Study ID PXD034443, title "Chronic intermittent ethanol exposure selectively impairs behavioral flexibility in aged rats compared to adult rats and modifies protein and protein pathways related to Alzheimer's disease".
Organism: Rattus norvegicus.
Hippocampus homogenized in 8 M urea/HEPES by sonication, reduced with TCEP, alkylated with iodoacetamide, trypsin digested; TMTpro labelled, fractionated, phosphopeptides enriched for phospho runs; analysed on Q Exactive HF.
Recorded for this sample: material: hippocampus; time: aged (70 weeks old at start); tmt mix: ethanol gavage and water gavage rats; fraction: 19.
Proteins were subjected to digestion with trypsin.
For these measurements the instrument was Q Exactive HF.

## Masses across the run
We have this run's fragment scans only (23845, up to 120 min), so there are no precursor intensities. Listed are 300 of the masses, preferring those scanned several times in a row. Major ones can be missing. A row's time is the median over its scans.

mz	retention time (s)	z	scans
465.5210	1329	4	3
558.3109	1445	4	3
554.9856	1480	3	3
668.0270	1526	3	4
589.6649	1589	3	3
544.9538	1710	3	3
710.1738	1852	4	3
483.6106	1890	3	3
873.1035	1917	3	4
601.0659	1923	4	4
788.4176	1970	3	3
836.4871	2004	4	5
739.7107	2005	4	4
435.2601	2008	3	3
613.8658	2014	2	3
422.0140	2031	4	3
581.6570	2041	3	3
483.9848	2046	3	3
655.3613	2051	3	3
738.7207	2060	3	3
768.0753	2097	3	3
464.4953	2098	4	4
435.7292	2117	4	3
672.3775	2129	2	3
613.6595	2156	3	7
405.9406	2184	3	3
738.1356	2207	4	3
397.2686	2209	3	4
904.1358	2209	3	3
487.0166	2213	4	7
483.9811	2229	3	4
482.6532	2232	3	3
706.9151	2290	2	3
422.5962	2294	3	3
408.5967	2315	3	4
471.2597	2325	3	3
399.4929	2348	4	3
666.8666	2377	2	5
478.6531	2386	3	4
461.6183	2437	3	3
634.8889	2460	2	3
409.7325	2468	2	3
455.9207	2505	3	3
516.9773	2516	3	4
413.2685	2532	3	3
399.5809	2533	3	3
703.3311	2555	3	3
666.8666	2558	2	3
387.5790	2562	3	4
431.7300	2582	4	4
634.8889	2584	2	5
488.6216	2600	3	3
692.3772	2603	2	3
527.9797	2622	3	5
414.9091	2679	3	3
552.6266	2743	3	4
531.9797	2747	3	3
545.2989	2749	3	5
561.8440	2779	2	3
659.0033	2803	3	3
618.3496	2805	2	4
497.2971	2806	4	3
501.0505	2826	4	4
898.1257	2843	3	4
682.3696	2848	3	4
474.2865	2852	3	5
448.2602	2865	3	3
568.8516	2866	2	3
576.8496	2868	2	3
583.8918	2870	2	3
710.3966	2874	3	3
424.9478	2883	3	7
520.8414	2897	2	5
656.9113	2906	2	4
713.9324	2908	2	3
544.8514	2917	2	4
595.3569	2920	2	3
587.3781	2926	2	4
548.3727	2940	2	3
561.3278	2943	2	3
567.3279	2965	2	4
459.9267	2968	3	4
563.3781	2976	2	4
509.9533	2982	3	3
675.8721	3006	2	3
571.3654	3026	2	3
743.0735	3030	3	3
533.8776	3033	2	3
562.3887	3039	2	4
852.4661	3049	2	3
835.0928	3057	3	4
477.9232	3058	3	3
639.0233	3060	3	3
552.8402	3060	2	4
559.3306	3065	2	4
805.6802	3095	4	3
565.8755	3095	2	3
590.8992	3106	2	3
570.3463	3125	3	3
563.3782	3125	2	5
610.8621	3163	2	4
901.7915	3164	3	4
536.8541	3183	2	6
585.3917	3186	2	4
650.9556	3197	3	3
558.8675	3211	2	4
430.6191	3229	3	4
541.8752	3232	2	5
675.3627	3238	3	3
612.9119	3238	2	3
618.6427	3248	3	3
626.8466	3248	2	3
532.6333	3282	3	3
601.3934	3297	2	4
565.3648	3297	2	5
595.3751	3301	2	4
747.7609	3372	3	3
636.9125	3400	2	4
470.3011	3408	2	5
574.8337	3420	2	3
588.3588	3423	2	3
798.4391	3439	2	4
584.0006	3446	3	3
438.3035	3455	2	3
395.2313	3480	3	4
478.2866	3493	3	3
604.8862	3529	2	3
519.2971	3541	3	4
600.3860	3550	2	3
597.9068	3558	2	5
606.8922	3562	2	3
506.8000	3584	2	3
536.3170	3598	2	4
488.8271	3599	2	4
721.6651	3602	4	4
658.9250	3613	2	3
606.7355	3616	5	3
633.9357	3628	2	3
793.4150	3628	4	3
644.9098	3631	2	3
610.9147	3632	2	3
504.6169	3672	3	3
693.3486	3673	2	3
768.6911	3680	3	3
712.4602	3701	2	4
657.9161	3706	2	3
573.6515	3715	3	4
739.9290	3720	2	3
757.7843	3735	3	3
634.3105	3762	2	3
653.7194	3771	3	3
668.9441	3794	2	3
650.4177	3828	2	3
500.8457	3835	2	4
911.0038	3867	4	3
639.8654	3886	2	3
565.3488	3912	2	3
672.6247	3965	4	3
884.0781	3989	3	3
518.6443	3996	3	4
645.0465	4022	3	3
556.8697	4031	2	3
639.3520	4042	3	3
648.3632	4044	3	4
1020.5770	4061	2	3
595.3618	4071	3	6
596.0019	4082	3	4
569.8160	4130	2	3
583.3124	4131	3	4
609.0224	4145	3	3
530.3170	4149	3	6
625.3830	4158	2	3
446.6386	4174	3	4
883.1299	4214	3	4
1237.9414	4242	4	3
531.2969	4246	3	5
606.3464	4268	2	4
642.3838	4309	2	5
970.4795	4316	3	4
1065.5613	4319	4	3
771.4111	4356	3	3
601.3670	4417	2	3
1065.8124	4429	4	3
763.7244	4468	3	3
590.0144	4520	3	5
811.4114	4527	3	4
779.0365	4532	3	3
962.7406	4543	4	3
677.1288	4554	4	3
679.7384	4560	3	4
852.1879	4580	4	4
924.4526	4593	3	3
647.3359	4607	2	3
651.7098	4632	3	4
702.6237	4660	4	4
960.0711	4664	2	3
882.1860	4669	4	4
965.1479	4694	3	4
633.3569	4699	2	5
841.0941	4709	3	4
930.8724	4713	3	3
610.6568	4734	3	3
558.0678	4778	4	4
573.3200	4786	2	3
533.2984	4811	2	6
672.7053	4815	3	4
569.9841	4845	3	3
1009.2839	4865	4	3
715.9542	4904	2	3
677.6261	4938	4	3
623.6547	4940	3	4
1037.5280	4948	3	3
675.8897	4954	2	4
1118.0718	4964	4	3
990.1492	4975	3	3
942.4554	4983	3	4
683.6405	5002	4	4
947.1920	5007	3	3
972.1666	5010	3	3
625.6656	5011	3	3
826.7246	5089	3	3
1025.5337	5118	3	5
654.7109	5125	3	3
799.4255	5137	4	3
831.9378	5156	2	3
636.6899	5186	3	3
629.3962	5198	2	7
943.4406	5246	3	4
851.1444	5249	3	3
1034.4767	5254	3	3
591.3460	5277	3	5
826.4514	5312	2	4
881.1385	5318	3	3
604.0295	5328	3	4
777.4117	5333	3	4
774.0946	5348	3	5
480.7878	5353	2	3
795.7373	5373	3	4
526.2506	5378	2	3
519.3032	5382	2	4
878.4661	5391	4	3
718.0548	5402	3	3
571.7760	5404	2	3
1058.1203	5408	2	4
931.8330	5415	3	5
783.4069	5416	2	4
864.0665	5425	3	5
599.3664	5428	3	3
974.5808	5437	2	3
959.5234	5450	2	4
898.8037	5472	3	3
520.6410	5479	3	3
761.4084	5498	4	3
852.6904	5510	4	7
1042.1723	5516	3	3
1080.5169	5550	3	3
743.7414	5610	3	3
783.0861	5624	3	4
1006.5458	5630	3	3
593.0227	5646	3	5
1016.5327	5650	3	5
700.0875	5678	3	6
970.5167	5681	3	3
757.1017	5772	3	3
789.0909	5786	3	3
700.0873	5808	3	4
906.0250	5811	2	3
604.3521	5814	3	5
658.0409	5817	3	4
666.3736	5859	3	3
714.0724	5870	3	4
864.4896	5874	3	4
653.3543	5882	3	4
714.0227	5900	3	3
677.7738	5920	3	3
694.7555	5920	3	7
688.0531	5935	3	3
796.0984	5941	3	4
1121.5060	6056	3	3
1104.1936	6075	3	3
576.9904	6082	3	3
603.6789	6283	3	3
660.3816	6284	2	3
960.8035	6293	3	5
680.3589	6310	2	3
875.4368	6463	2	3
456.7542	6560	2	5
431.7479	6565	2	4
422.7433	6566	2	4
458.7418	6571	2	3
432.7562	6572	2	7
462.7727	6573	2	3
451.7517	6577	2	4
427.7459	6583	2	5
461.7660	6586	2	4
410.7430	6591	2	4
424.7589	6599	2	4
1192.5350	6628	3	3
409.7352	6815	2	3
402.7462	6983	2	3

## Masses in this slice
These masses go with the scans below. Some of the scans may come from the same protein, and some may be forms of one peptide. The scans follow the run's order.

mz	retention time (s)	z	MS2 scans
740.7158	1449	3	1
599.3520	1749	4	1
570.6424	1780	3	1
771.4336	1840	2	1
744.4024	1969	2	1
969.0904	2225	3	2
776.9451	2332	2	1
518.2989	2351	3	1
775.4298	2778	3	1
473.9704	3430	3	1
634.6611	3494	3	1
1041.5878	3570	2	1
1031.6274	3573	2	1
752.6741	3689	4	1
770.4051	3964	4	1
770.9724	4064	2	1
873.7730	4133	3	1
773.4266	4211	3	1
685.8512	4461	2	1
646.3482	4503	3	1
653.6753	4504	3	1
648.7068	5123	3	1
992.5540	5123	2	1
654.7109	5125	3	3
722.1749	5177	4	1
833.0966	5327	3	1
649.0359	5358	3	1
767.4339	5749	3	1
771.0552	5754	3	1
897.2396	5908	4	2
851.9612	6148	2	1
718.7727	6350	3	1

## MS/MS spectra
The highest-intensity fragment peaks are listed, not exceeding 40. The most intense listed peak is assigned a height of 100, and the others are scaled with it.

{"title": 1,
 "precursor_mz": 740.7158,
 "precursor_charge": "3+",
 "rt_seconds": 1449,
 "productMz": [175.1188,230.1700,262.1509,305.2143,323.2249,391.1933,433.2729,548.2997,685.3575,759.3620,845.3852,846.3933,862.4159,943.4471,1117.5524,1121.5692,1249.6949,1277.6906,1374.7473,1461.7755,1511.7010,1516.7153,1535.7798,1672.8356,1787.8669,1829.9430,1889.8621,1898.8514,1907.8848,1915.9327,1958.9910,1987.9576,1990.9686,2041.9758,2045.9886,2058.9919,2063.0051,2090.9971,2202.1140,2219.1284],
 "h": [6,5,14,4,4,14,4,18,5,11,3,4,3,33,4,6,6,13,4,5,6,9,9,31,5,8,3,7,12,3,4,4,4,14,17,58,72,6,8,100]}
Best match: (+304.21)-QDHC(+57.02)K(+304.21)PSPGVN(+0.98)ESR (confident, 98%)
Protein: N-terminal EF-hand calcium-binding protein 2 (Necab2, F1LQY6)
Peaks accounted for: 943.45 y(9), 1672.84 y(12), 548.30 b(2), 262.15 y(2), 391.19 y(3), 1277.69 b(5), 759.36 y(7), 1535.78 y(11), 1829.94 b(11), 1249.69 a(5), 175.12 y(1), 1461.78 b(7), 1787.87 y(13), 685.36 b(3), 433.27 b(1), 1958.99 b(12), 1374.75 b(6), 846.39 y(8), 305.21 intact tag, 845.39 b(4)

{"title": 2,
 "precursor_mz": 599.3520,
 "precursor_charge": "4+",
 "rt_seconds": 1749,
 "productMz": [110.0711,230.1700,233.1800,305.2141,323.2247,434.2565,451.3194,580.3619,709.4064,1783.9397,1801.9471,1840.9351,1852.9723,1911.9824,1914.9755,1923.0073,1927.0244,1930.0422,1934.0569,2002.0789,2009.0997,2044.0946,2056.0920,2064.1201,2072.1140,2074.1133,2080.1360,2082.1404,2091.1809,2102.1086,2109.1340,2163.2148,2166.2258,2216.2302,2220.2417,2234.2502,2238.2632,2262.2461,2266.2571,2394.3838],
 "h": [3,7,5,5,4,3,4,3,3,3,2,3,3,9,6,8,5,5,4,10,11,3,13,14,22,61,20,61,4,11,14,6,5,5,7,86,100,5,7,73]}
Best match: (+304.21)-EEEK(+304.21)EK(+304.21)EEK(+304.21) (leaning, 70%); or (+304.21)-EEK(+304.21)EEEK(+304.21)EK(+304.21) (doubtful, 15%)
Different peptides fit this precursor.
Protein: Heat shock protein HSP 90-alpha (Hsp90aa1, P82995), if the peptide is right
Fragments explained for the leading candidate: 2394.38 p, 305.21 intact tag, 1927.02 b(8)-17, 451.32 y(1), 434.26 b(1), 709.41 y(3), 580.36 y(2)

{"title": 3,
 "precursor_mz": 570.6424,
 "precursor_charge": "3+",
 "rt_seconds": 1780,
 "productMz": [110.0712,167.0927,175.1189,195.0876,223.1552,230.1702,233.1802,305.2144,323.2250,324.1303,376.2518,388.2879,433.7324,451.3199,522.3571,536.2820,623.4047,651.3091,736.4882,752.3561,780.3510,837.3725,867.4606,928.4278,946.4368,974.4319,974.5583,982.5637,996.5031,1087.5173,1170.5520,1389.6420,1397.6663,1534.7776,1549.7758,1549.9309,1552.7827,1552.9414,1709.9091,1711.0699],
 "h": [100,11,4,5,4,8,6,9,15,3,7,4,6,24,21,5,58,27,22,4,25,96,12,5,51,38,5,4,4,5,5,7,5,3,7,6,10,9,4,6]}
Best match: (+304.21)-AC(+57.02)DEGHITAK(+304.21) (confident, 99%)
Protein: Isovaleryl-CoA dehydrogenase, mitochondrial (Ivd, P12007)
Peaks accounted for: 110.07 immonium H, 837.37 b(5), 623.40 y(3), 946.44 a(6), 974.43 b(6), 651.31 b(3), 780.35 b(4), 451.32 y(1), 736.49 y(4), 522.36 y(2), 167.09 GH-28 internal, 305.21 intact tag, 376.25 b(1), 536.28 b(2), 1170.55 b(8)-18, 195.09 GH internal, 1087.52 b(7), 752.36 a(4), 1709.91 p, 324.13 EGH internal

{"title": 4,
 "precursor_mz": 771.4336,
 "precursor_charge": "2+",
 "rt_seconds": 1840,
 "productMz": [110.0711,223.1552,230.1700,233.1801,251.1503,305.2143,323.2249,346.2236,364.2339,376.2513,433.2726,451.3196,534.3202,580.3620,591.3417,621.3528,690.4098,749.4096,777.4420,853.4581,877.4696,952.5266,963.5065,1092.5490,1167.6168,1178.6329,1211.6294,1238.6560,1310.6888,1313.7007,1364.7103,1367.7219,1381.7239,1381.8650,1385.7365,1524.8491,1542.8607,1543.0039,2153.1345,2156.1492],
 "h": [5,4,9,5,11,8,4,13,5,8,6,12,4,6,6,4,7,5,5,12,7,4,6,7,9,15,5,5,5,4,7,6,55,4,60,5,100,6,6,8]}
Best match: no peptide assigned

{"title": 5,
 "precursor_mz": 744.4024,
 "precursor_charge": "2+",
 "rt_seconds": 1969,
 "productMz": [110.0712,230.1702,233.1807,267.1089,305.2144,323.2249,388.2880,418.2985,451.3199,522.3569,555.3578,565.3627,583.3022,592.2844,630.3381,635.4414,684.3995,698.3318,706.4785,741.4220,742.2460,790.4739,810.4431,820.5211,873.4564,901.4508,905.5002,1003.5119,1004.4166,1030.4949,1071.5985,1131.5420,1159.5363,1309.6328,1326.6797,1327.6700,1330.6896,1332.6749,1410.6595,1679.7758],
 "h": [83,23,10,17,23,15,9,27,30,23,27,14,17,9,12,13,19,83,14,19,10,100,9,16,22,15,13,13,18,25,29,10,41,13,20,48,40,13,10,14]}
Best match: (+304.21)-YDDPQNK(+304.21) (fairly confident, 95%)
Protein: Ankyrin repeat domain-containing protein 34A (Ankrd34a, Q5BJT1)
Peaks accounted for: 790.47 y(4), 698.33 b(3), 451.32 y(1), 305.21 intact tag, 583.30 b(2), 565.36 y(2), 905.50 y(5)

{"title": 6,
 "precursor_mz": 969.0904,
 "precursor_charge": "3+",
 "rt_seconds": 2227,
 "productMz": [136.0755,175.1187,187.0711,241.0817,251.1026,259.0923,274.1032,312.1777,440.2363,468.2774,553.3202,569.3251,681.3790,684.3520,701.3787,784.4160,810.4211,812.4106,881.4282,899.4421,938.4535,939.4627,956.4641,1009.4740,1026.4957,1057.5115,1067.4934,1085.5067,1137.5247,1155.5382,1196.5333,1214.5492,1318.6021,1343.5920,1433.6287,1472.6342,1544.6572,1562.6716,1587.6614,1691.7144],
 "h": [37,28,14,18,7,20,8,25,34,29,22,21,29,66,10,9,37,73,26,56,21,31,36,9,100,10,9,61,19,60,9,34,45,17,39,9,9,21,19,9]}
Best match: (+304.21)-YTDQSGEEEEDYESEEQIQHR (confident, 99%)
Protein: Ubiquinone biosynthesis protein COQ9, mitochondrial (Coq9, Q68FT1)
Peaks accounted for: 1026.50 y(8), 812.41 b(4), 684.35 b(3), 1085.51 b(7), 1155.54 y(9), 899.44 b(5), 1318.60 y(10), 1433.63 y(11), 810.42 y(6), 136.08 immonium Y, 956.46 b(6), 1214.55 b(8), 440.24 y(3), 939.46 y(7), 681.38 y(5), 468.28 b(1), 175.12 y(1), 881.43 b(5)-18, 312.18 y(2), 553.32 y(4), 938.45 b(6)-18, 569.33 b(2), 1562.67 y(12), 259.09 EE internal, 1137.52 y(9)-18, 1587.66 b(11), 241.08 EE-18 internal, 1343.59 b(9), 187.07 GE internal, 1057.51 a(7), 1691.71 y(13), 1009.47 y(8)-17, 1472.63 b(10), 1196.53 b(8)-18, 784.42 a(4), 1067.49 b(7)-18, 1544.66 y(12)-18, 274.10 SGE internal

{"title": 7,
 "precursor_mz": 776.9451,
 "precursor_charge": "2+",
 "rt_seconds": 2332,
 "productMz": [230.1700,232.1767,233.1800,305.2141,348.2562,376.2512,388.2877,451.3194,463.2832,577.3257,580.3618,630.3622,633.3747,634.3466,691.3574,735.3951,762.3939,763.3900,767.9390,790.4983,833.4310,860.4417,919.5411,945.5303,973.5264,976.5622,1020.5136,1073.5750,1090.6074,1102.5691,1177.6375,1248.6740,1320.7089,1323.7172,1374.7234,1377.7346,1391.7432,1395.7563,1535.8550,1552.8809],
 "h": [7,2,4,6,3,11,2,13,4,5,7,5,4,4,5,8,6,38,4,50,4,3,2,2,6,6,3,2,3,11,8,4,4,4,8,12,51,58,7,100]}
Best match: (+304.21)-ASNGEPLEK(+304.21) (confident, 99%)
Protein: Migration and invasion enhancer 1 (Mien1, D3ZSU7)
Peaks accounted for: 1552.88 p, 790.50 y(4), 763.39 b(5), 451.32 y(1), 376.25 b(1), 1102.57 b(8), 735.40 a(5), 1177.64 y(8), 580.36 y(2), 973.53 b(7), 976.56 y(6), 305.21 intact tag, 577.33 b(3), 634.35 b(4), 463.28 b(2), 767.94 p-18^2, 348.26 a(1), 1090.61 y(7), 860.44 b(6), 1073.58 y(7)-17, 945.53 a(7), 919.54 y(5)

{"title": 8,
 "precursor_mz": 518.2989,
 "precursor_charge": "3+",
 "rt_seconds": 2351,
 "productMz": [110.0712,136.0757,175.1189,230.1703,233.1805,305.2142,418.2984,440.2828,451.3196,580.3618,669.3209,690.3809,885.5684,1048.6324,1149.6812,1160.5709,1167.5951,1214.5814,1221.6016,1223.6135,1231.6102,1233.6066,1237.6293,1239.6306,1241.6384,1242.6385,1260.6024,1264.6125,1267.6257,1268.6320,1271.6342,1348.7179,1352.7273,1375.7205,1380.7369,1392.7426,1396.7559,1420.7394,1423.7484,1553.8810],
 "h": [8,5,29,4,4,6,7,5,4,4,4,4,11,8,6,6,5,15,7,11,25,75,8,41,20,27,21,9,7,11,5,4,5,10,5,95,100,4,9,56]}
Best match: (+304.21)-ASNGEPLEK(+304.21) (tentative, 60%)
Protein: Migration and invasion enhancer 1 (Mien1, D3ZSU7), if the peptide is right
Peaks accounted for: 305.21 intact tag, 451.32 y(1), 580.36 y(2)

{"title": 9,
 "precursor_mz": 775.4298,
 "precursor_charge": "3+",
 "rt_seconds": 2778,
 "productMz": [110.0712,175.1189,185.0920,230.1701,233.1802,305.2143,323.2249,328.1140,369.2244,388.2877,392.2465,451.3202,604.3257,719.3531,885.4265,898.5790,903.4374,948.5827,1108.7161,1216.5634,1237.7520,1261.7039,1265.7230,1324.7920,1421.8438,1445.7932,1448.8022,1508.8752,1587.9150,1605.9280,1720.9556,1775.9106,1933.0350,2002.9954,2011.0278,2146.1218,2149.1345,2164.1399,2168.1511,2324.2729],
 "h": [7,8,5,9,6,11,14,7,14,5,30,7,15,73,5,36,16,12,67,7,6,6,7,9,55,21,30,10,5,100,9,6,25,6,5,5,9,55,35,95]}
Best match: (+304.21)-SPDDPSPSEPLPK(+304.21)PPR (confident, 99%)
Protein: Ankyrin repeat domain-containing protein 34A (Ankrd34a, Q5BJT1)
Peaks accounted for: 1605.93 y(12), 2324.27 p, 719.35 b(4), 1108.72 y(7), 1421.84 y(10), 898.58 y(5), 392.25 b(1), 1933.04 y(15), 903.44 b(6), 604.33 b(3), 369.22 y(3), 305.21 intact tag, 1508.88 y(11), 1324.79 y(9), 1720.96 y(13), 175.12 y(1), 1216.56 b(9), 328.11 PDD internal, 1237.75 y(8), 1587.92 y(12)-18, 885.43 b(6)-18, 185.09 PS internal

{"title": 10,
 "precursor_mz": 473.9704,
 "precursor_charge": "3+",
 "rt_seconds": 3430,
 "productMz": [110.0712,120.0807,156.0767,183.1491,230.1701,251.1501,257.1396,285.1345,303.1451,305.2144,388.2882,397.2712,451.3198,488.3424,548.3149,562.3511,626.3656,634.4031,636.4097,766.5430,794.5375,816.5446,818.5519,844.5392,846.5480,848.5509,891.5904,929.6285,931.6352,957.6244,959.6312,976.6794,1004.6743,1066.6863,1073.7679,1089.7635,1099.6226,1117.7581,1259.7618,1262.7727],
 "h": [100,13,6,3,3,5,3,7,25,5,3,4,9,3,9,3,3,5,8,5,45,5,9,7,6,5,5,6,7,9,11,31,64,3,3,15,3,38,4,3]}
Best match: (+304.21)-GK(+304.21)PILHF (fairly confident, 85%)
Protein: Alcohol dehydrogenase class-3 (Adh5, P12711)
Peaks accounted for: 110.07 immonium H, 1004.67 b(4), 794.54 b(2), 1117.76 b(5), 976.68 a(4), 303.15 y(2), 1089.76 a(5), 120.08 immonium F, 285.13 y(2)-18, 305.21 intact tag, 251.15 LH internal, 766.54 a(2), 891.59 b(3), 626.37 y(5)

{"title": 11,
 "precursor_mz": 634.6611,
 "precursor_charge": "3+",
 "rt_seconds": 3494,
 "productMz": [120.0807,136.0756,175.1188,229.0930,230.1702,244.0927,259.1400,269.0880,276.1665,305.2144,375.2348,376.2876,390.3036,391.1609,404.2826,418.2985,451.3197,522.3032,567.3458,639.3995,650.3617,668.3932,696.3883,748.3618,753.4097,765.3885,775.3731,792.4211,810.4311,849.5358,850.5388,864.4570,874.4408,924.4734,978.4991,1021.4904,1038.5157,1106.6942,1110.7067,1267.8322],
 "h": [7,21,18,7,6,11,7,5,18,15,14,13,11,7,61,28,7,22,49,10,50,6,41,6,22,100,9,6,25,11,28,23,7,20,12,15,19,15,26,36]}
Best match: (+304.21)-VYEGGNNVDQFVTR (confident, 99%)
Protein: N-terminal EF-hand calcium-binding protein 2 (Necab2, F1LQY6)
Peaks accounted for: 765.39 y(6), 404.28 b(1), 650.36 y(5), 567.35 b(2), 696.39 b(3), 810.43 b(5), 864.46 y(7), 522.30 y(4), 753.41 b(4), 136.08 immonium Y, 924.47 b(6), 1038.52 b(7), 175.12 y(1), 276.17 y(2), 1021.49 b(7)-17, 305.21 intact tag, 375.23 y(3), 376.29 a(1), 978.50 y(8), 244.09 DQ internal, 259.14 y(2)-17, 229.09 NN internal, 391.16 DQF internal, 120.08 immonium F, 668.39 a(3), 748.36 y(6)-17, 792.42 b(5)-18

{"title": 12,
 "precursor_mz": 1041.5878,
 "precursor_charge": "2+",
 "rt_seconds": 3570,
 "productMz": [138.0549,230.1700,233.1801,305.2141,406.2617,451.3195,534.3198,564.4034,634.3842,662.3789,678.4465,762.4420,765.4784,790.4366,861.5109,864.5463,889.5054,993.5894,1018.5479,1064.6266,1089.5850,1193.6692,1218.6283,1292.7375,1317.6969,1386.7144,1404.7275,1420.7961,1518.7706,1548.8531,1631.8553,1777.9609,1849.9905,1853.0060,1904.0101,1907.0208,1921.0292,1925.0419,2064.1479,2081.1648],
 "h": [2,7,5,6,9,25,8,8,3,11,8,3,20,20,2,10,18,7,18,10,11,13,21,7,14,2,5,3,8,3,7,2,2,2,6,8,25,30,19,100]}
Best match: (+304.21)-TQQQVEAEVSNIK(+304.21) (confident, 99%)
Protein: COP9 (Constitutive photomorphogenic) homolog, subunit 7b (Arabidopsis thaliana) (Predicted), isoform CRA_b (Cops7b, A6JWJ3)
Peaks accounted for: 451.32 y(1), 1218.63 b(8), 765.48 y(4), 790.44 b(4), 1018.55 b(6), 889.51 b(5), 1317.70 b(9), 1193.67 y(8), 662.38 b(3), 1089.59 b(7), 1064.63 y(7), 864.55 y(5), 406.26 b(1), 564.40 y(2), 1518.77 b(11), 534.32 b(2), 678.45 y(3), 1631.86 b(12), 1292.74 y(9), 993.59 y(6), 305.21 intact tag, 1404.73 b(10), 762.44 a(4), 1420.80 y(10), 1548.85 y(11), 634.38 a(3), 1386.71 b(10)-18, 861.51 a(5)

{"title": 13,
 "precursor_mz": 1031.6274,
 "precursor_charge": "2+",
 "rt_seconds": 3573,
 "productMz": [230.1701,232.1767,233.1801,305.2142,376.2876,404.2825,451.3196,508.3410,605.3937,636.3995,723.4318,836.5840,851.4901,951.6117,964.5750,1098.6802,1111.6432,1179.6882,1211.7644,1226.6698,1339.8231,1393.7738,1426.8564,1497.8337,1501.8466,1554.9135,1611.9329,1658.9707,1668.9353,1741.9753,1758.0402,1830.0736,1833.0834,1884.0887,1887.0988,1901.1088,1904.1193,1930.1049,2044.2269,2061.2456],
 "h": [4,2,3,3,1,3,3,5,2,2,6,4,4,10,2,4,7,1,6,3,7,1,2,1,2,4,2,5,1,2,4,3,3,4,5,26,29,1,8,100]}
Best match: (+304.21)-VK(+304.21)DFLQSQGK(+304.21) (confident, 99%)
Protein: Aminopeptidase B (Rnpep, O09175)
Peaks accounted for: 951.61 b(3), 1111.64 y(7), 1339.82 b(6), 723.43 y(4), 1211.76 b(5), 1658.97 y(9), 508.34 y(2), 1098.68 b(4), 836.58 b(2), 851.49 y(5), 1554.91 b(8), 1226.67 y(8), 404.28 b(1), 305.21 intact tag, 451.32 y(1), 964.58 y(6), 636.40 y(3), 1426.86 b(7), 1611.93 b(9), 376.29 a(1)

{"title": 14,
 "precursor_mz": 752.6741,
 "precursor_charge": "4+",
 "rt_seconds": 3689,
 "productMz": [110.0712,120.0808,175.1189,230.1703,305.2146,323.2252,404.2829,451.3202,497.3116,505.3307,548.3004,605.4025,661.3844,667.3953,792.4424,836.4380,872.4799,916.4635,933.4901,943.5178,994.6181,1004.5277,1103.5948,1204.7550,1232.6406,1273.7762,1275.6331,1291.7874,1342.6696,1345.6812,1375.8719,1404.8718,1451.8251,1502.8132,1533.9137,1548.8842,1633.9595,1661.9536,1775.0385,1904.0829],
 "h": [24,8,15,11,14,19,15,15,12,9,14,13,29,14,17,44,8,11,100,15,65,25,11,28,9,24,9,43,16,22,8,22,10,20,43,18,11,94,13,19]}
Best match: (+304.21)-EAGK(+304.21)PLSIEEIEVAPPQAHEVR (confident, 99%)
Protein: Alcohol dehydrogenase class-3 (Adh5, P12711)
Peaks accounted for: 933.49 y(8), 994.62 b(4), 836.44 y(7), 1533.91 b(9), 1291.79 b(7), 1204.76 b(6), 1004.53 y(9), 1273.78 b(7)-18, 110.07 immonium H, 1404.87 b(8), 175.12 y(1), 305.21 intact tag, 1103.59 y(10), 916.46 y(8)-17, 1232.64 y(11)

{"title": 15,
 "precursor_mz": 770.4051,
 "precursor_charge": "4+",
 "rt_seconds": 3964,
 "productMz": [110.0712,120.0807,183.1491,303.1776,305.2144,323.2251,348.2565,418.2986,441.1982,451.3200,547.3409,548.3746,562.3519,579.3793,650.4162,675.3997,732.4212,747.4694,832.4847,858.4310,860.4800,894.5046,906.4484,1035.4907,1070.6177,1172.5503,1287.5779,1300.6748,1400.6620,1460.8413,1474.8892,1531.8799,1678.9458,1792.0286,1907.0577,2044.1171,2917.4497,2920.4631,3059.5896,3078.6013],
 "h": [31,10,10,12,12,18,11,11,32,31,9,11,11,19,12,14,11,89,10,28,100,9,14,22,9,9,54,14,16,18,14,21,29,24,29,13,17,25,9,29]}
Best match: (+304.21)-AEGGTGEEHDLFAGLK(+304.21)PLEQESR (fairly confident, 90%)
Protein: Zinc finger, SWIM-type containing 8 (Zswim8, A0A8I6B124)
Peaks accounted for: 1287.58 b(10), 110.07 immonium H, 1678.95 y(12), 1907.06 y(14), 3078.60 p, 858.43 y(7), 1792.03 y(13), 1035.49 b(8), 1531.88 y(11), 1460.84 y(10), 1400.66 b(11), 906.45 b(7), 2044.12 y(15), 305.21 intact tag, 348.26 a(1), 120.08 immonium F, 1172.55 b(9)

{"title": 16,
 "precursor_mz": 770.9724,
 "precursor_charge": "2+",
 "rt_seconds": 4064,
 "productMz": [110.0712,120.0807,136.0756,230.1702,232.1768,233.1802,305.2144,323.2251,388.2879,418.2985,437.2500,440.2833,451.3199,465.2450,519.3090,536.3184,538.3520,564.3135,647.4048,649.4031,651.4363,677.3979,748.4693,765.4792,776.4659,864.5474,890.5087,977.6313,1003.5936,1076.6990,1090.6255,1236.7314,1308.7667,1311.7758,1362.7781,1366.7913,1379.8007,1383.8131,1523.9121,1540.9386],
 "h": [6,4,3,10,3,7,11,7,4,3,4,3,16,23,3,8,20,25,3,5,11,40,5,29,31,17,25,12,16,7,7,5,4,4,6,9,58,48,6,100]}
Best match: (+304.21)-C(+57.02)VLVNLSK(+304.21) (confident, 99%)
Protein: NudC domain containing 3 (Nudcd3, A0A8I6A4I4)
Peaks accounted for: 1540.94 p, 677.40 b(3), 776.47 b(4), 765.48 y(4), 564.31 b(2), 890.51 b(5), 465.25 b(1), 538.35 y(2), 864.55 y(5), 451.32 y(1), 1003.59 b(6), 977.63 y(6), 651.44 y(3), 305.21 intact tag, 536.32 a(2), 1090.63 b(7), 1076.70 y(7), 748.47 a(4), 649.40 a(3), 437.25 a(1), 440.28 LVNL internal

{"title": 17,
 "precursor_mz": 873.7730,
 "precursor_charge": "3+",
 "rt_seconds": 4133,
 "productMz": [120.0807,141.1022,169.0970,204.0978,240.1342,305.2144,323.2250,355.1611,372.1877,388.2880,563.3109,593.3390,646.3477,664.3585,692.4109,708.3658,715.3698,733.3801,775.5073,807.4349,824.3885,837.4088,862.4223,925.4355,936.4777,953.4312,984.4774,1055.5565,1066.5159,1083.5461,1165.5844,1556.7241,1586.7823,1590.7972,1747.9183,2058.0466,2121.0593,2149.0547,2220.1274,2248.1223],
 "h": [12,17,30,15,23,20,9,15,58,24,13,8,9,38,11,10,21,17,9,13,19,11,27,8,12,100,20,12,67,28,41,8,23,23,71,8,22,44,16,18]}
Best match: (+304.21)-GSNTC(+57.02)ELVFEDC(+57.02)K(+304.21)VPAAN (confident, 99%)
Protein: Isovaleryl-CoA dehydrogenase, mitochondrial (Ivd, P12007)
Peaks accounted for: 953.43 b(6), 1066.52 b(7), 372.19 y(4), 2149.05 b(13), 1165.58 b(8), 664.36 b(4), 169.10 PA internal, 240.13 PAA internal, 2121.06 a(13), 305.21 intact tag, 824.39 b(5), 2248.12 b(14), 141.10 PA-28 internal, 2220.13 a(14), 204.10 y(2), 355.16 y(4)-17, 563.31 b(3), 807.43 DC(+57.02)K(+304.21)V internal, 120.08 immonium F, 837.41 EDC(+57.02)K(+304.21) internal, 692.41 C(+57.02)K(+304.21)V internal, 708.37 DC(+57.02)K(+304.21) internal, 646.35 b(4)-18, 925.44 a(6), 593.34 C(+57.02)K(+304.21) internal, 1556.72 b(11)

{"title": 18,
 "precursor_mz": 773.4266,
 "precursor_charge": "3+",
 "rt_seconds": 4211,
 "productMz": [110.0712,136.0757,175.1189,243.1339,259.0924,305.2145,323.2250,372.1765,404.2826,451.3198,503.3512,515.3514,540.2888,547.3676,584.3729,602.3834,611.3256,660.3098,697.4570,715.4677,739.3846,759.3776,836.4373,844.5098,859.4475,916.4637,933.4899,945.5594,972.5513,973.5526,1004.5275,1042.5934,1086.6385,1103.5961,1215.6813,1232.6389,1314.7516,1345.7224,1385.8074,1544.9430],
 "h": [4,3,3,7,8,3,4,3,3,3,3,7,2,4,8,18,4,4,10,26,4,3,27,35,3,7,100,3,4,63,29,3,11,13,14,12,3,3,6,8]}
Relative to scan 14, the neutral mass is about 689.41 Da lighter. The peaks in common include that scan's y(1), y(7), y(8), y(9), y(10) and y(11). Shifted by that mass: that scan's b(6) to 515.35 (b(2) here), b(7) to 602.38 (b(3) here), b(8) to 715.47 (b(4) here), b(9) to 844.51 (b(5) here).
Best match: (+304.21)-PLSIEEIEVAPPQAHEVR (confident, 99%)
Protein: Alcohol dehydrogenase class-3 (Adh5, P12711)
Peaks accounted for: 933.49 y(8), 973.55 b(6), 844.51 b(5), 1004.53 y(9), 836.44 y(7), 715.47 b(4), 602.38 b(3), 1215.68 b(8), 1103.60 y(10), 1232.64 y(11), 1086.64 b(7), 697.46 b(4)-18, 584.37 b(3)-18, 259.09 EE internal, 515.35 b(2), 916.46 y(8)-17, 243.13 IE internal, 110.07 immonium H, 660.31 PPQAHE internal, 611.33 y(5), 739.38 y(6), 175.12 y(1), 305.21 intact tag, 372.18 IEE internal, 1314.75 b(9), 945.56 a(6), 1345.72 y(12), 540.29 y(4)

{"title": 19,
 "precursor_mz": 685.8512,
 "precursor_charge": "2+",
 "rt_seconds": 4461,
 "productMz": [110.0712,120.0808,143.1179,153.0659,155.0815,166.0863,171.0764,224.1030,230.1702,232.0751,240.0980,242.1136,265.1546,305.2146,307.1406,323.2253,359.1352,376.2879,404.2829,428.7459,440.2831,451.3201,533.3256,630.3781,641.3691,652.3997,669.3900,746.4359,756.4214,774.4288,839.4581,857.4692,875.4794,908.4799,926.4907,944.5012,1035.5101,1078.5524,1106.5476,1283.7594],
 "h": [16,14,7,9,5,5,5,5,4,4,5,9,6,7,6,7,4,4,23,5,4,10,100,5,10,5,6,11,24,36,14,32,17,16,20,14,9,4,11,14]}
Best match: (+304.21)-VEPGSTC(+57.02)AVF (confident, 99%)
Protein: Alcohol dehydrogenase class-3 (Adh5, P12711)
Peaks accounted for: 533.33 b(2), 774.43 b(5), 857.47 b(6)-18, 756.42 b(5)-18, 404.28 b(1), 875.48 b(6), 120.08 immonium F, 746.44 a(5), 1106.55 b(8), 1035.51 b(7), 242.11 PGS internal, 305.21 intact tag, 669.39 b(4)-18, 265.15 y(2), 630.38 b(3), 155.08 PG internal, 166.09 y(1), 224.10 PGS-18 internal, 232.08 C(+57.02)A internal, 1078.55 a(8), 376.29 a(1)

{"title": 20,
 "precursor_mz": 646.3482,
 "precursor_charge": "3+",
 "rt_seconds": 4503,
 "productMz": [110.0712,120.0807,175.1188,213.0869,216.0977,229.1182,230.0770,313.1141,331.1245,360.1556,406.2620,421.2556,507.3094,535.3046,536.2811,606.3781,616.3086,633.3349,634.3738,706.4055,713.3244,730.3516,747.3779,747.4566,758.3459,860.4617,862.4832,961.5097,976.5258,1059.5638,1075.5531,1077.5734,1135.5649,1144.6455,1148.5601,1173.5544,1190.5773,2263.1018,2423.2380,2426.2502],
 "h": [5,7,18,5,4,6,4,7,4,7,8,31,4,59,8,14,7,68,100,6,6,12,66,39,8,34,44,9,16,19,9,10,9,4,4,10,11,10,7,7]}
Best match: (+304.21)-TEVIDNTLNPDFVR (confident, 99%)
Protein: Copine-5 (Cpne5, A0A8I6A0U5)
Peaks accounted for: 634.37 b(3), 633.33 y(5), 747.38 y(6), 535.30 b(2), 862.48 b(5), 747.46 b(4), 860.46 y(7), 421.26 y(3), 1059.56 b(7)-18, 175.12 y(1), 976.53 b(6), 606.38 a(3), 730.35 y(6)-17, 1190.58 y(10), 1173.55 y(10)-17, 1077.57 b(7), 961.51 y(8), 1075.55 y(9), 406.26 b(1), 536.28 y(4), 616.31 y(5)-17, 360.16 PDF internal, 120.08 immonium F, 313.11 DNT-18 internal, 229.12 EV internal, 213.09 PD internal, 230.08 DN internal, 216.10 NT internal, 507.31 a(2), 331.12 DNT internal

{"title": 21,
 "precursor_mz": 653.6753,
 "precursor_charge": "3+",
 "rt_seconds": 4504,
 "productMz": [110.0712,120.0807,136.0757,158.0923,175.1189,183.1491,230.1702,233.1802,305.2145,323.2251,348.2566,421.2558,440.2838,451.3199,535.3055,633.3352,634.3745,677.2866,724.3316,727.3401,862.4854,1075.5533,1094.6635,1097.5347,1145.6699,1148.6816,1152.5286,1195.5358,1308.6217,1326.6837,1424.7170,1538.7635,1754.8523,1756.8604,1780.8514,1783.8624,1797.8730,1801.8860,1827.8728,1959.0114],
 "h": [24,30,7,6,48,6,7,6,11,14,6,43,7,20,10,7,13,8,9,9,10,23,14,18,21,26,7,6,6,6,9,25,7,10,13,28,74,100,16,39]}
Best match: (+304.21)-TEVIDNTLNPDFVR, carrying a sodium ion in place of a proton (+21.982 Da) at an undetermined site (tentative, 40%)
Protein: Copine-5 (Cpne5, A0A8I6A0U5), if the peptide is right
Peaks accounted for: 175.12 y(1), 421.26 y(3), 1959.01 p, 120.08 immonium F, 1538.76 b(11), 1075.55 y(9), 634.37 b(3), 305.21 intact tag, 535.31 b(2), 1424.72 y(12), 633.34 y(5), 1326.68 b(9), 1195.54 y(10)-17, 1308.62 y(11)-17, 158.09 y(1)-17

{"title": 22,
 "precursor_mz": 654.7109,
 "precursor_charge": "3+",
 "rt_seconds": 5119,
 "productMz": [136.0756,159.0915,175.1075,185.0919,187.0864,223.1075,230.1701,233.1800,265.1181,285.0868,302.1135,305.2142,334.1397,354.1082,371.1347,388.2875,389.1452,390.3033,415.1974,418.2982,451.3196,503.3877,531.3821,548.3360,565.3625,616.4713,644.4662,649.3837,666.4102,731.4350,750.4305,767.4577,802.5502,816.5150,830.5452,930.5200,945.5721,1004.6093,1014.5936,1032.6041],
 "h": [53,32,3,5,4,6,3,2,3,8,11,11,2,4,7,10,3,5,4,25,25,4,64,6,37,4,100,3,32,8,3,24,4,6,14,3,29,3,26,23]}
Best match: (+304.21)-LIIWDSYTTNK(+304.21) (confident, 99%)
Protein: Guanine nucleotide-binding protein G(I)/G(S)/G(T) subunit beta-1 (Gnb1, P54311) (or a close relative)
Peaks accounted for: 644.47 b(3), 531.38 b(2), 136.08 immonium Y, 565.36 y(2), 666.41 y(3), 159.09 immonium W, 945.57 b(5), 1014.59 b(6)-18, 418.30 b(1), 451.32 y(1), 767.46 y(4), 1032.60 b(6), 830.55 b(4), 305.21 intact tag, 302.11 WD internal, 371.13 WDS-18 internal, 548.34 y(2)-17, 390.30 a(1), 616.47 a(3), 415.20 IWD internal, 503.39 a(2), 802.55 a(4), 649.38 y(3)-17, 1004.61 a(6), 750.43 y(4)-17, 930.52 y(5), 265.12 YT internal, 389.15 WDS internal

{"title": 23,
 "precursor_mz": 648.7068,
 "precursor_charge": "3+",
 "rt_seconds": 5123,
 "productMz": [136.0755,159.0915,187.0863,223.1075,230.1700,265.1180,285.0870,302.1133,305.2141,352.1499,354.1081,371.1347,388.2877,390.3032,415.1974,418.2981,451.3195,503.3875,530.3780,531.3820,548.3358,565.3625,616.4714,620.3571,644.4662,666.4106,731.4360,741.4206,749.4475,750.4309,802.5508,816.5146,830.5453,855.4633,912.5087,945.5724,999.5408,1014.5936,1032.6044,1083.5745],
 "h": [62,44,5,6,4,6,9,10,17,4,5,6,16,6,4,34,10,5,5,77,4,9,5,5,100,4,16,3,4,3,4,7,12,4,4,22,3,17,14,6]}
Relative to scan 22, the neutral mass is about 18.01 Da lighter. The peaks in common include scan 22's b(2), b(3), b(4), b(5), b(6), y(1), y(2) and y(3). Moved by the same mass: scan 22's y(4) to 749.45, y(5) to 912.51.
Best match: (+304.21)-LIIWDSYT(-18.01)TNK(+304.21) (fairly confident, 85%)
Protein: Guanine nucleotide-binding protein G(I)/G(S)/G(T) subunit beta-1 (Gnb1, P54311) (or a close relative)
Peaks accounted for: 644.47 b(3), 531.38 b(2), 136.08 immonium Y, 159.09 immonium W, 418.30 b(1), 945.57 b(5), 305.21 intact tag, 1014.59 b(6)-18, 731.44 y(4)-18, 1032.60 b(6), 830.55 b(4), 451.32 y(1), 302.11 WD internal, 565.36 y(2), 390.30 a(1), 616.47 a(3), 503.39 a(2), 548.34 y(2)-17, 415.20 IWD internal, 912.51 y(5), 666.41 y(3), 749.45 y(4), 802.55 a(4), 999.54 y(6)

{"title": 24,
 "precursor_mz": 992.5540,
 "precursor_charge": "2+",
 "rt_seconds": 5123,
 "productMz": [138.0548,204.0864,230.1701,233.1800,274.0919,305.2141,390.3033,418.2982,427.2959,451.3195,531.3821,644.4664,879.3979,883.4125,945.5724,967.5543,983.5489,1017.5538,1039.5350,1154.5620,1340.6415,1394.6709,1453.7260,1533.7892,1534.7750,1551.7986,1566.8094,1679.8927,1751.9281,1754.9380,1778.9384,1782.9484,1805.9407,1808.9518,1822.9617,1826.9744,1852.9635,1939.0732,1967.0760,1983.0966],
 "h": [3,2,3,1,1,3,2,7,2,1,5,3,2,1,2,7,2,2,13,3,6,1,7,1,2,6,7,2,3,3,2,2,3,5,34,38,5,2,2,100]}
Relative to scan 22, this peptide measures about 21.98 Da heavier. The peaks in common include scan 22's b(1), b(2), b(3) and y(1). Shifted by that mass: scan 22's b(5) to 967.55.
Best match: (+304.21)-LIIWDSYTTNK(+304.21) and a sodium ion in place of a proton (+21.982 Da), position not fixed by the fragments (fairly confident, 90%)
Protein: Guanine nucleotide-binding protein G(I)/G(S)/G(T) subunit beta-1 (Gnb1, P54311) (or a close relative)
Peaks accounted for: 418.30 b(1), 967.55 b(5), 1566.81 y(10), 1453.73 y(9), 1340.64 y(8), 531.38 b(2), 644.47 b(3), 305.21 intact tag, 1154.56 y(7), 983.55 p-18^2, 390.30 a(1), 1017.55 y(6), 451.32 y(1), 1533.79 b(10)

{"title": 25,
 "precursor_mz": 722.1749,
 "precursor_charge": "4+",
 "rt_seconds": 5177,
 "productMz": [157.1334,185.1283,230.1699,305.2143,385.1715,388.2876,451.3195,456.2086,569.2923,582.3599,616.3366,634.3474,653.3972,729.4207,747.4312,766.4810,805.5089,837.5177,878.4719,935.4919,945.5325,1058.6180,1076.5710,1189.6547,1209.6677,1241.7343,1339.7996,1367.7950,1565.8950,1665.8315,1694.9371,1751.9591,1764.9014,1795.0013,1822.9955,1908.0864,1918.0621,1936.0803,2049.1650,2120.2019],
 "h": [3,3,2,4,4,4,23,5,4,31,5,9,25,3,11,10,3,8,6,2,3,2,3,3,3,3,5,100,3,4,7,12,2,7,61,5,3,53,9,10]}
Best match: (+304.21)-NNTLMGK(+304.21)PTEGALIALAMK(+304.21) (confident, 99%)
Protein: Calcium-transporting ATPase type 2C member 1 (Atp2c1, Q64566)
Peaks accounted for: 1367.80 b(7), 1823.00 b(12), 1936.08 b(13), 582.36 y(2), 653.40 y(3), 451.32 y(1), 1751.96 b(11), 747.43 b(4), 2120.20 b(15), 766.48 y(4), 634.35 b(3), 2049.17 b(14), 837.52 y(5), 1694.94 b(10), 1795.00 a(12), 878.47 b(5), 1908.09 a(13), 456.21 PTEGA internal, 616.34 b(3)-18, 1339.80 a(7), 385.17 PTEG internal, 569.29 PTEGAL internal, 305.21 intact tag, 1565.90 b(9), 157.13 AL-28 internal, 185.13 AL internal, 729.42 b(4)-18, 1209.67 b(18)-17^2, 1918.06 b(13)-18, 935.49 b(6)

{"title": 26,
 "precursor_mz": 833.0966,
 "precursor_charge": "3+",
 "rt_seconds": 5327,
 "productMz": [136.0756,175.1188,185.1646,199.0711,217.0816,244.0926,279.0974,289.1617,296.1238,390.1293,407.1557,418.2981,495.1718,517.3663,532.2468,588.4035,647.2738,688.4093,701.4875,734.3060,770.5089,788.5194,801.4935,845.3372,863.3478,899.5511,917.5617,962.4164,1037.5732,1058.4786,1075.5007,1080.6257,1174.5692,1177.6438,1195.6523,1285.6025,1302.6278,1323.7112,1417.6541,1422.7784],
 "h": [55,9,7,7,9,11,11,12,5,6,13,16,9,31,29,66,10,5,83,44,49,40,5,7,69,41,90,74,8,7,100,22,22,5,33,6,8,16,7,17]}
Best match: (+304.21)-LVALSEYDQVLVESDNENR (confident, 99%)
Protein: Guanine nucleotide-binding protein G(q) subunit alpha (Gnaq, P82471) (or a close relative)
Peaks accounted for: 1075.50 y(9), 917.56 b(6), 701.49 b(4), 962.42 y(8), 863.35 y(7), 588.40 b(3), 136.08 immonium Y, 770.51 b(5)-18, 734.31 y(6), 899.55 b(6)-18, 788.52 b(5), 1195.65 b(8), 517.37 b(2), 532.25 y(4), 1174.57 y(10), 1080.63 b(7), 1422.78 b(10), 1323.71 b(9), 418.30 b(1), 407.16 YDQ internal, 289.16 y(2), 279.10 YD internal, 244.09 DQ internal, 647.27 y(5), 495.17 SEYD internal, 217.08 SE internal, 175.12 y(1), 1302.63 y(11), 1417.65 y(12), 199.07 SE-18 internal, 1058.48 y(9)-17, 845.34 y(7)-18, 1285.60 y(11)-17, 1177.64 b(8)-18

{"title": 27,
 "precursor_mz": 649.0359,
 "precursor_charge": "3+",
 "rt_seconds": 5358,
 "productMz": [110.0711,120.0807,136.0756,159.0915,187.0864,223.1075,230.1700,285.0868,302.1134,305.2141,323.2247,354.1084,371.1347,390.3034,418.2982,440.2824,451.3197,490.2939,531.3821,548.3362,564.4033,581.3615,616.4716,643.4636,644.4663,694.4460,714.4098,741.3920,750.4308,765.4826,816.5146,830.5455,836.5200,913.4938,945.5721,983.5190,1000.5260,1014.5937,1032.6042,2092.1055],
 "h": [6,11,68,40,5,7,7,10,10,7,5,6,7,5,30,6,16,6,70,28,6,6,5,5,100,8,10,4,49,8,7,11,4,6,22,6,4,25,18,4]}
Against scan 22, the neutral mass is about 17.03 Da lighter. The peaks in common include scan 22's b(1), b(2), b(3), b(4), b(5), b(6) and y(1). Moved by the same mass: that scan's y(2) to 548.34, y(4) to 750.43, y(5) to 913.49.
Best match: (+304.21)-LIIWDSYTTN(-17.03)K(+304.21) (leaning, 75%)
Protein: Guanine nucleotide-binding protein G(I)/G(S)/G(T) subunit beta-1 (Gnb1, P54311) (or a close relative), if the peptide is right
Peaks accounted for: 644.47 b(3), 531.38 b(2), 136.08 immonium Y, 750.43 y(4), 159.09 immonium W, 418.30 b(1), 548.34 y(2), 1014.59 b(6)-18, 945.57 b(5), 1032.60 b(6), 451.32 y(1), 830.55 b(4), 302.11 WD internal, 305.21 intact tag, 913.49 y(5), 390.30 a(1), 616.47 a(3), 1000.53 y(6)

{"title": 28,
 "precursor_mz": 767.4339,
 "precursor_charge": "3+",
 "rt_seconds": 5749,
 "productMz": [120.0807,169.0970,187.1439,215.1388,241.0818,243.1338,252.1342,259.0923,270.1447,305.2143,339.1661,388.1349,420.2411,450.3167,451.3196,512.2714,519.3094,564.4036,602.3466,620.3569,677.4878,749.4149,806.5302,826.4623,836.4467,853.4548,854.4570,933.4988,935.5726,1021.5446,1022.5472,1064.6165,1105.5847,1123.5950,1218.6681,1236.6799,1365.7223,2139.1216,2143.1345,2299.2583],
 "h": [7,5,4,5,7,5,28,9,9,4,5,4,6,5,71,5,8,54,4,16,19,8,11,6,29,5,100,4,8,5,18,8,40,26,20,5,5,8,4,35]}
Best match: (+304.21)-DVTFSPATIEEELIK(+304.21) (confident, 99%)
Protein: Mesencephalic astrocyte-derived neurotrophic factor (Manf, P0C5H9)
Peaks accounted for: 854.46 b(5), 451.32 y(1), 564.40 y(2), 1105.58 b(8)-18, 836.45 b(5)-18, 252.13 PAT-18 internal, 1123.60 b(8), 1218.67 b(9)-18, 677.49 y(3), 1022.55 b(7), 620.36 b(3), 806.53 y(4), 259.09 EE internal, 270.14 PAT internal, 1064.62 y(6), 935.57 y(5), 749.41 b(4)-18, 519.31 b(2), 241.08 EE-18 internal, 120.08 immonium F, 420.24 b(1), 826.46 a(5), 1365.72 b(10), 243.13 IE internal, 215.14 TI internal, 1236.68 b(9), 169.10 PA internal, 512.27 PATIE internal, 602.35 b(3)-18, 187.14 TI-28 internal, 305.21 intact tag, 933.50 b(6)-18, 388.13 EEE internal

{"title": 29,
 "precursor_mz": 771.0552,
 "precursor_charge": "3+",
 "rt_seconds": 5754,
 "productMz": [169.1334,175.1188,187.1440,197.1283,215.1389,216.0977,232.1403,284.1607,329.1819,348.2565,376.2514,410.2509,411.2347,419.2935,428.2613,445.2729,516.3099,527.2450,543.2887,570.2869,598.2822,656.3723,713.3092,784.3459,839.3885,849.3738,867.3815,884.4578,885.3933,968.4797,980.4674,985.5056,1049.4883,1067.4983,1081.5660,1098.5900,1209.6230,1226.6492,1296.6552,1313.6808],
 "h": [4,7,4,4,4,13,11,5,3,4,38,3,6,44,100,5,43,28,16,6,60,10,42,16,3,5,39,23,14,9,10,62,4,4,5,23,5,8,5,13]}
Best match: (+304.21)-AC(+47.98)ADATLSQITNNIDPVGR (fairly confident, 90%)
Protein: Guanine nucleotide-binding protein G(I)/G(S)/G(T) subunit beta-1 (Gnb1, P54311)
Peaks accounted for: 428.26 y(4), 985.51 y(9), 598.28 b(3), 713.31 b(4), 867.38 b(6)-18, 376.25 b(1), 527.25 b(2), 884.46 y(8), 1098.59 y(10), 784.35 b(5), 543.29 y(5), 885.39 b(6), 216.10 SQ internal, 1313.68 y(12), 232.14 y(2), 980.47 b(7)-18, 656.37 y(6), 968.48 y(9)-17, 1226.65 y(11), 175.12 y(1), 411.23 y(4)-17, 570.29 a(3), 1296.66 y(12)-17, 1081.57 y(10)-17, 1209.62 y(11)-17, 197.13 PV internal, 348.26 a(1), 1067.50 b(8)-18, 215.14 TL internal, 187.14 TL-28 internal, 169.13 PV-28 internal, 329.18 LSQ internal, 410.25 y(4)-18

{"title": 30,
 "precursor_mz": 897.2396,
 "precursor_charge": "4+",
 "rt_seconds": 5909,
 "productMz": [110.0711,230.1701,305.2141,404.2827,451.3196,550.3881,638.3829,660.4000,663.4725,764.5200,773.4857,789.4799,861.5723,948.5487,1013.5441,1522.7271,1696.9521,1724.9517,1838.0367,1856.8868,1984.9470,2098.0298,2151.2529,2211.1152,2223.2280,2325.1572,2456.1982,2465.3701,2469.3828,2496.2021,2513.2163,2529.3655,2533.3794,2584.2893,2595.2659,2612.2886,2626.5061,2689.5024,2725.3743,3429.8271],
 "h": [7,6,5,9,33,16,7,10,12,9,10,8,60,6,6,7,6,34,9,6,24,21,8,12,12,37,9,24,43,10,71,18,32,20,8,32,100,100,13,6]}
Best match: no peptide assigned

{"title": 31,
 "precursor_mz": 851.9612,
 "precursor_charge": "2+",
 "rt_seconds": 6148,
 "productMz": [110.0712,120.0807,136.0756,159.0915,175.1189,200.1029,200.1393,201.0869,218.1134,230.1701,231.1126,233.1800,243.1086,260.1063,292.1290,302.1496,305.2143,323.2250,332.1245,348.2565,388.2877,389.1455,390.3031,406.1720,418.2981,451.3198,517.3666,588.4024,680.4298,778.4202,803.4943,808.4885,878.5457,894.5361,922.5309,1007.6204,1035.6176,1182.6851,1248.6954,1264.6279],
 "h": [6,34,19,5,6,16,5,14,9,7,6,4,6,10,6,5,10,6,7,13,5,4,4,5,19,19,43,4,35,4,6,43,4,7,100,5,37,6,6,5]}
Best match: (+304.21)-LVYQNIFTAMQA (confident, 99%)
Protein: Guanine nucleotide-binding protein G(q) subunit alpha (Gnaq, P82471) (or a close relative)
Peaks accounted for: 922.53 b(5), 808.49 b(4), 517.37 b(2), 1035.62 b(6), 680.43 b(3), 120.08 immonium F, 136.08 immonium Y, 418.30 b(1), 200.10 y(2)-18, 201.09 y(2)-17, 260.11 MQ internal, 305.21 intact tag, 218.11 y(2), 332.12 y(3)-17, 894.54 a(5), 292.13 YQ internal, 1182.69 b(7), 243.11 QN internal, 1007.62 a(6), 406.17 YQN internal, 390.30 a(1)

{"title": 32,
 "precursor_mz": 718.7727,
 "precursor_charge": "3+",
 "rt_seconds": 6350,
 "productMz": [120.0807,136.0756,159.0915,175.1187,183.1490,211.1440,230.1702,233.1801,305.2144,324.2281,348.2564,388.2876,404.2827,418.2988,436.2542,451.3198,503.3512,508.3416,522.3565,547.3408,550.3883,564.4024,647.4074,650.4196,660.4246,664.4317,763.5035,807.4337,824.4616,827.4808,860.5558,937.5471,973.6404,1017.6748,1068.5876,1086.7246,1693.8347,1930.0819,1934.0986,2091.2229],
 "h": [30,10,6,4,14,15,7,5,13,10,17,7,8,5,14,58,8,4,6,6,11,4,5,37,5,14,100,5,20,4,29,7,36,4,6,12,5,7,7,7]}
Best match: (+304.21)-VVFIPLLMLC(+57.02)NVK(+304.21) (confident, 99%)
Protein: Equilibrative nucleoside transporter 1 (Slc29a1, O54698)
Peaks accounted for: 763.50 b(4), 451.32 y(1), 650.42 b(3), 973.64 b(6), 120.08 immonium F, 860.56 b(5), 824.46 y(4), 211.14 IP internal, 664.43 y(3), 183.15 IP-28 internal, 305.21 intact tag, 1086.72 b(7), 550.39 y(2), 324.23 IPL internal, 503.35 b(2), 404.28 b(1), 937.55 y(5), 1068.59 y(6), 807.43 y(4)-17, 647.41 y(3)-17

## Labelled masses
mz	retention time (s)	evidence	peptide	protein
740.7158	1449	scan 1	(+304.21)-QDHC(+57.02)K(+304.21)PSPGVN(+0.98)ESR	Necab2
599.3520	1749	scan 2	(+304.21)-EEEK(+304.21)EK(+304.21)EEK(+304.21) (uncertain)	Hsp90aa1, if the peptide is right
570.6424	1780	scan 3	(+304.21)-AC(+57.02)DEGHITAK(+304.21)	Ivd
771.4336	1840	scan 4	not assigned	-
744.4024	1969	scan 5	(+304.21)-YDDPQNK(+304.21)	Ankrd34a
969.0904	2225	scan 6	(+304.21)-YTDQSGEEEEDYESEEQIQHR	Coq9
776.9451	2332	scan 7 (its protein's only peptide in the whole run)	(+304.21)-ASNGEPLEK(+304.21)	Mien1 (rests on one peptide)
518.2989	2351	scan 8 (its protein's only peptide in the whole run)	(+304.21)-ASNGEPLEK(+304.21) (uncertain)	Mien1, if the peptide is right (rests on one peptide)
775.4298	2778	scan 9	(+304.21)-SPDDPSPSEPLPK(+304.21)PPR	Ankrd34a
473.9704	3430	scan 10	(+304.21)-GK(+304.21)PILHF	Adh5
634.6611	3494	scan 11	(+304.21)-VYEGGNNVDQFVTR	Necab2
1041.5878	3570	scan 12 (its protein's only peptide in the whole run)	(+304.21)-TQQQVEAEVSNIK(+304.21)	Cops7b (rests on one peptide)
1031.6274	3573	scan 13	(+304.21)-VK(+304.21)DFLQSQGK(+304.21)	Rnpep
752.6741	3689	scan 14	(+304.21)-EAGK(+304.21)PLSIEEIEVAPPQAHEVR	Adh5
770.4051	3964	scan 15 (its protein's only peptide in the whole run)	(+304.21)-AEGGTGEEHDLFAGLK(+304.21)PLEQESR	Zswim8 (rests on one peptide)
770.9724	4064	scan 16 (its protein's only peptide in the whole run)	(+304.21)-C(+57.02)VLVNLSK(+304.21)	Nudcd3 (rests on one peptide)
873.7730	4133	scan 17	(+304.21)-GSNTC(+57.02)ELVFEDC(+57.02)K(+304.21)VPAAN	Ivd
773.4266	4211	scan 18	(+304.21)-PLSIEEIEVAPPQAHEVR	Adh5
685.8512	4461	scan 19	(+304.21)-VEPGSTC(+57.02)AVF	Adh5
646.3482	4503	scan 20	(+304.21)-TEVIDNTLNPDFVR	Cpne5
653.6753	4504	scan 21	(+304.21)-TEVIDNTLNPDFVR + a sodium ion in place of a proton (+21.982 Da) (site open) (only a guess)	Cpne5, if the peptide is right
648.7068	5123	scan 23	(+304.21)-LIIWDSYT(-18.01)TNK(+304.21)	Gnb1 (or a close relative)
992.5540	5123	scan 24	(+304.21)-LIIWDSYTTNK(+304.21) plus a sodium ion in place of a proton (+21.982 Da), site not determined	Gnb1 (or a close relative)
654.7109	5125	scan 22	(+304.21)-LIIWDSYTTNK(+304.21)	Gnb1 (or a close relative)
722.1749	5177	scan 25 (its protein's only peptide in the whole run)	(+304.21)-NNTLMGK(+304.21)PTEGALIALAMK(+304.21)	Atp2c1 (rests on one peptide)
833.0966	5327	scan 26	(+304.21)-LVALSEYDQVLVESDNENR	Gnaq (or a close relative)
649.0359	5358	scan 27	(+304.21)-LIIWDSYTTN(-17.03)K(+304.21) (uncertain)	Gnb1 (or a close relative), if the peptide is right
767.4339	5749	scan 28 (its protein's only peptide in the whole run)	(+304.21)-DVTFSPATIEEELIK(+304.21)	Manf (rests on one peptide)
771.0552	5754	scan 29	(+304.21)-AC(+47.98)ADATLSQITNNIDPVGR	Gnb1
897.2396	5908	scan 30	not assigned	-
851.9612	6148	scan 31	(+304.21)-LVYQNIFTAMQA	Gnaq (or a close relative)
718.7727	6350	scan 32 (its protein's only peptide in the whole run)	(+304.21)-VVFIPLLMLC(+57.02)NVK(+304.21)	Slc29a1 (rests on one peptide)

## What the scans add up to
- Scans 1 and 11: 2 peptides of N-terminal EF-hand calcium-binding protein 2 (Necab2, F1LQY6). These scans cover residues 157-170 and 203-216 of its 389 residues.
- Scans 3 and 17: 2 peptides of Isovaleryl-CoA dehydrogenase, mitochondrial (Ivd, P12007). These scans cover residues 248-265 and 347-356 of its 424 residues.
- Scans 5 and 9: 2 peptides of Ankyrin repeat domain-containing protein 34A (Ankrd34a, Q5BJT1). These scans cover residues 50-56 and 220-235 of its 495 residues.
- Scans 10, 14, 18 and 19: 4 peptides of Alcohol dehydrogenase class-3 (Adh5, P12711). These scans cover residues 15-36, 134-140 and 189-198 of its 374 residues.
- Scans 22, 23, 24 and 29: 2 peptides of Guanine nucleotide-binding protein G(I)/G(S)/G(T) subunit beta-1 (Gnb1, P54311). These scans cover residues 24-42 and 79-89 of its 340 residues. 1 of the peptides could also come from a close relative. Scan 27 may belong here too.
- Scans 26 and 31: 2 peptides of Guanine nucleotide-binding protein G(q) subunit alpha (Gnaq, P82471). These scans cover residues 78-89 and 229-247 of its 359 residues. Each could also come from a close relative.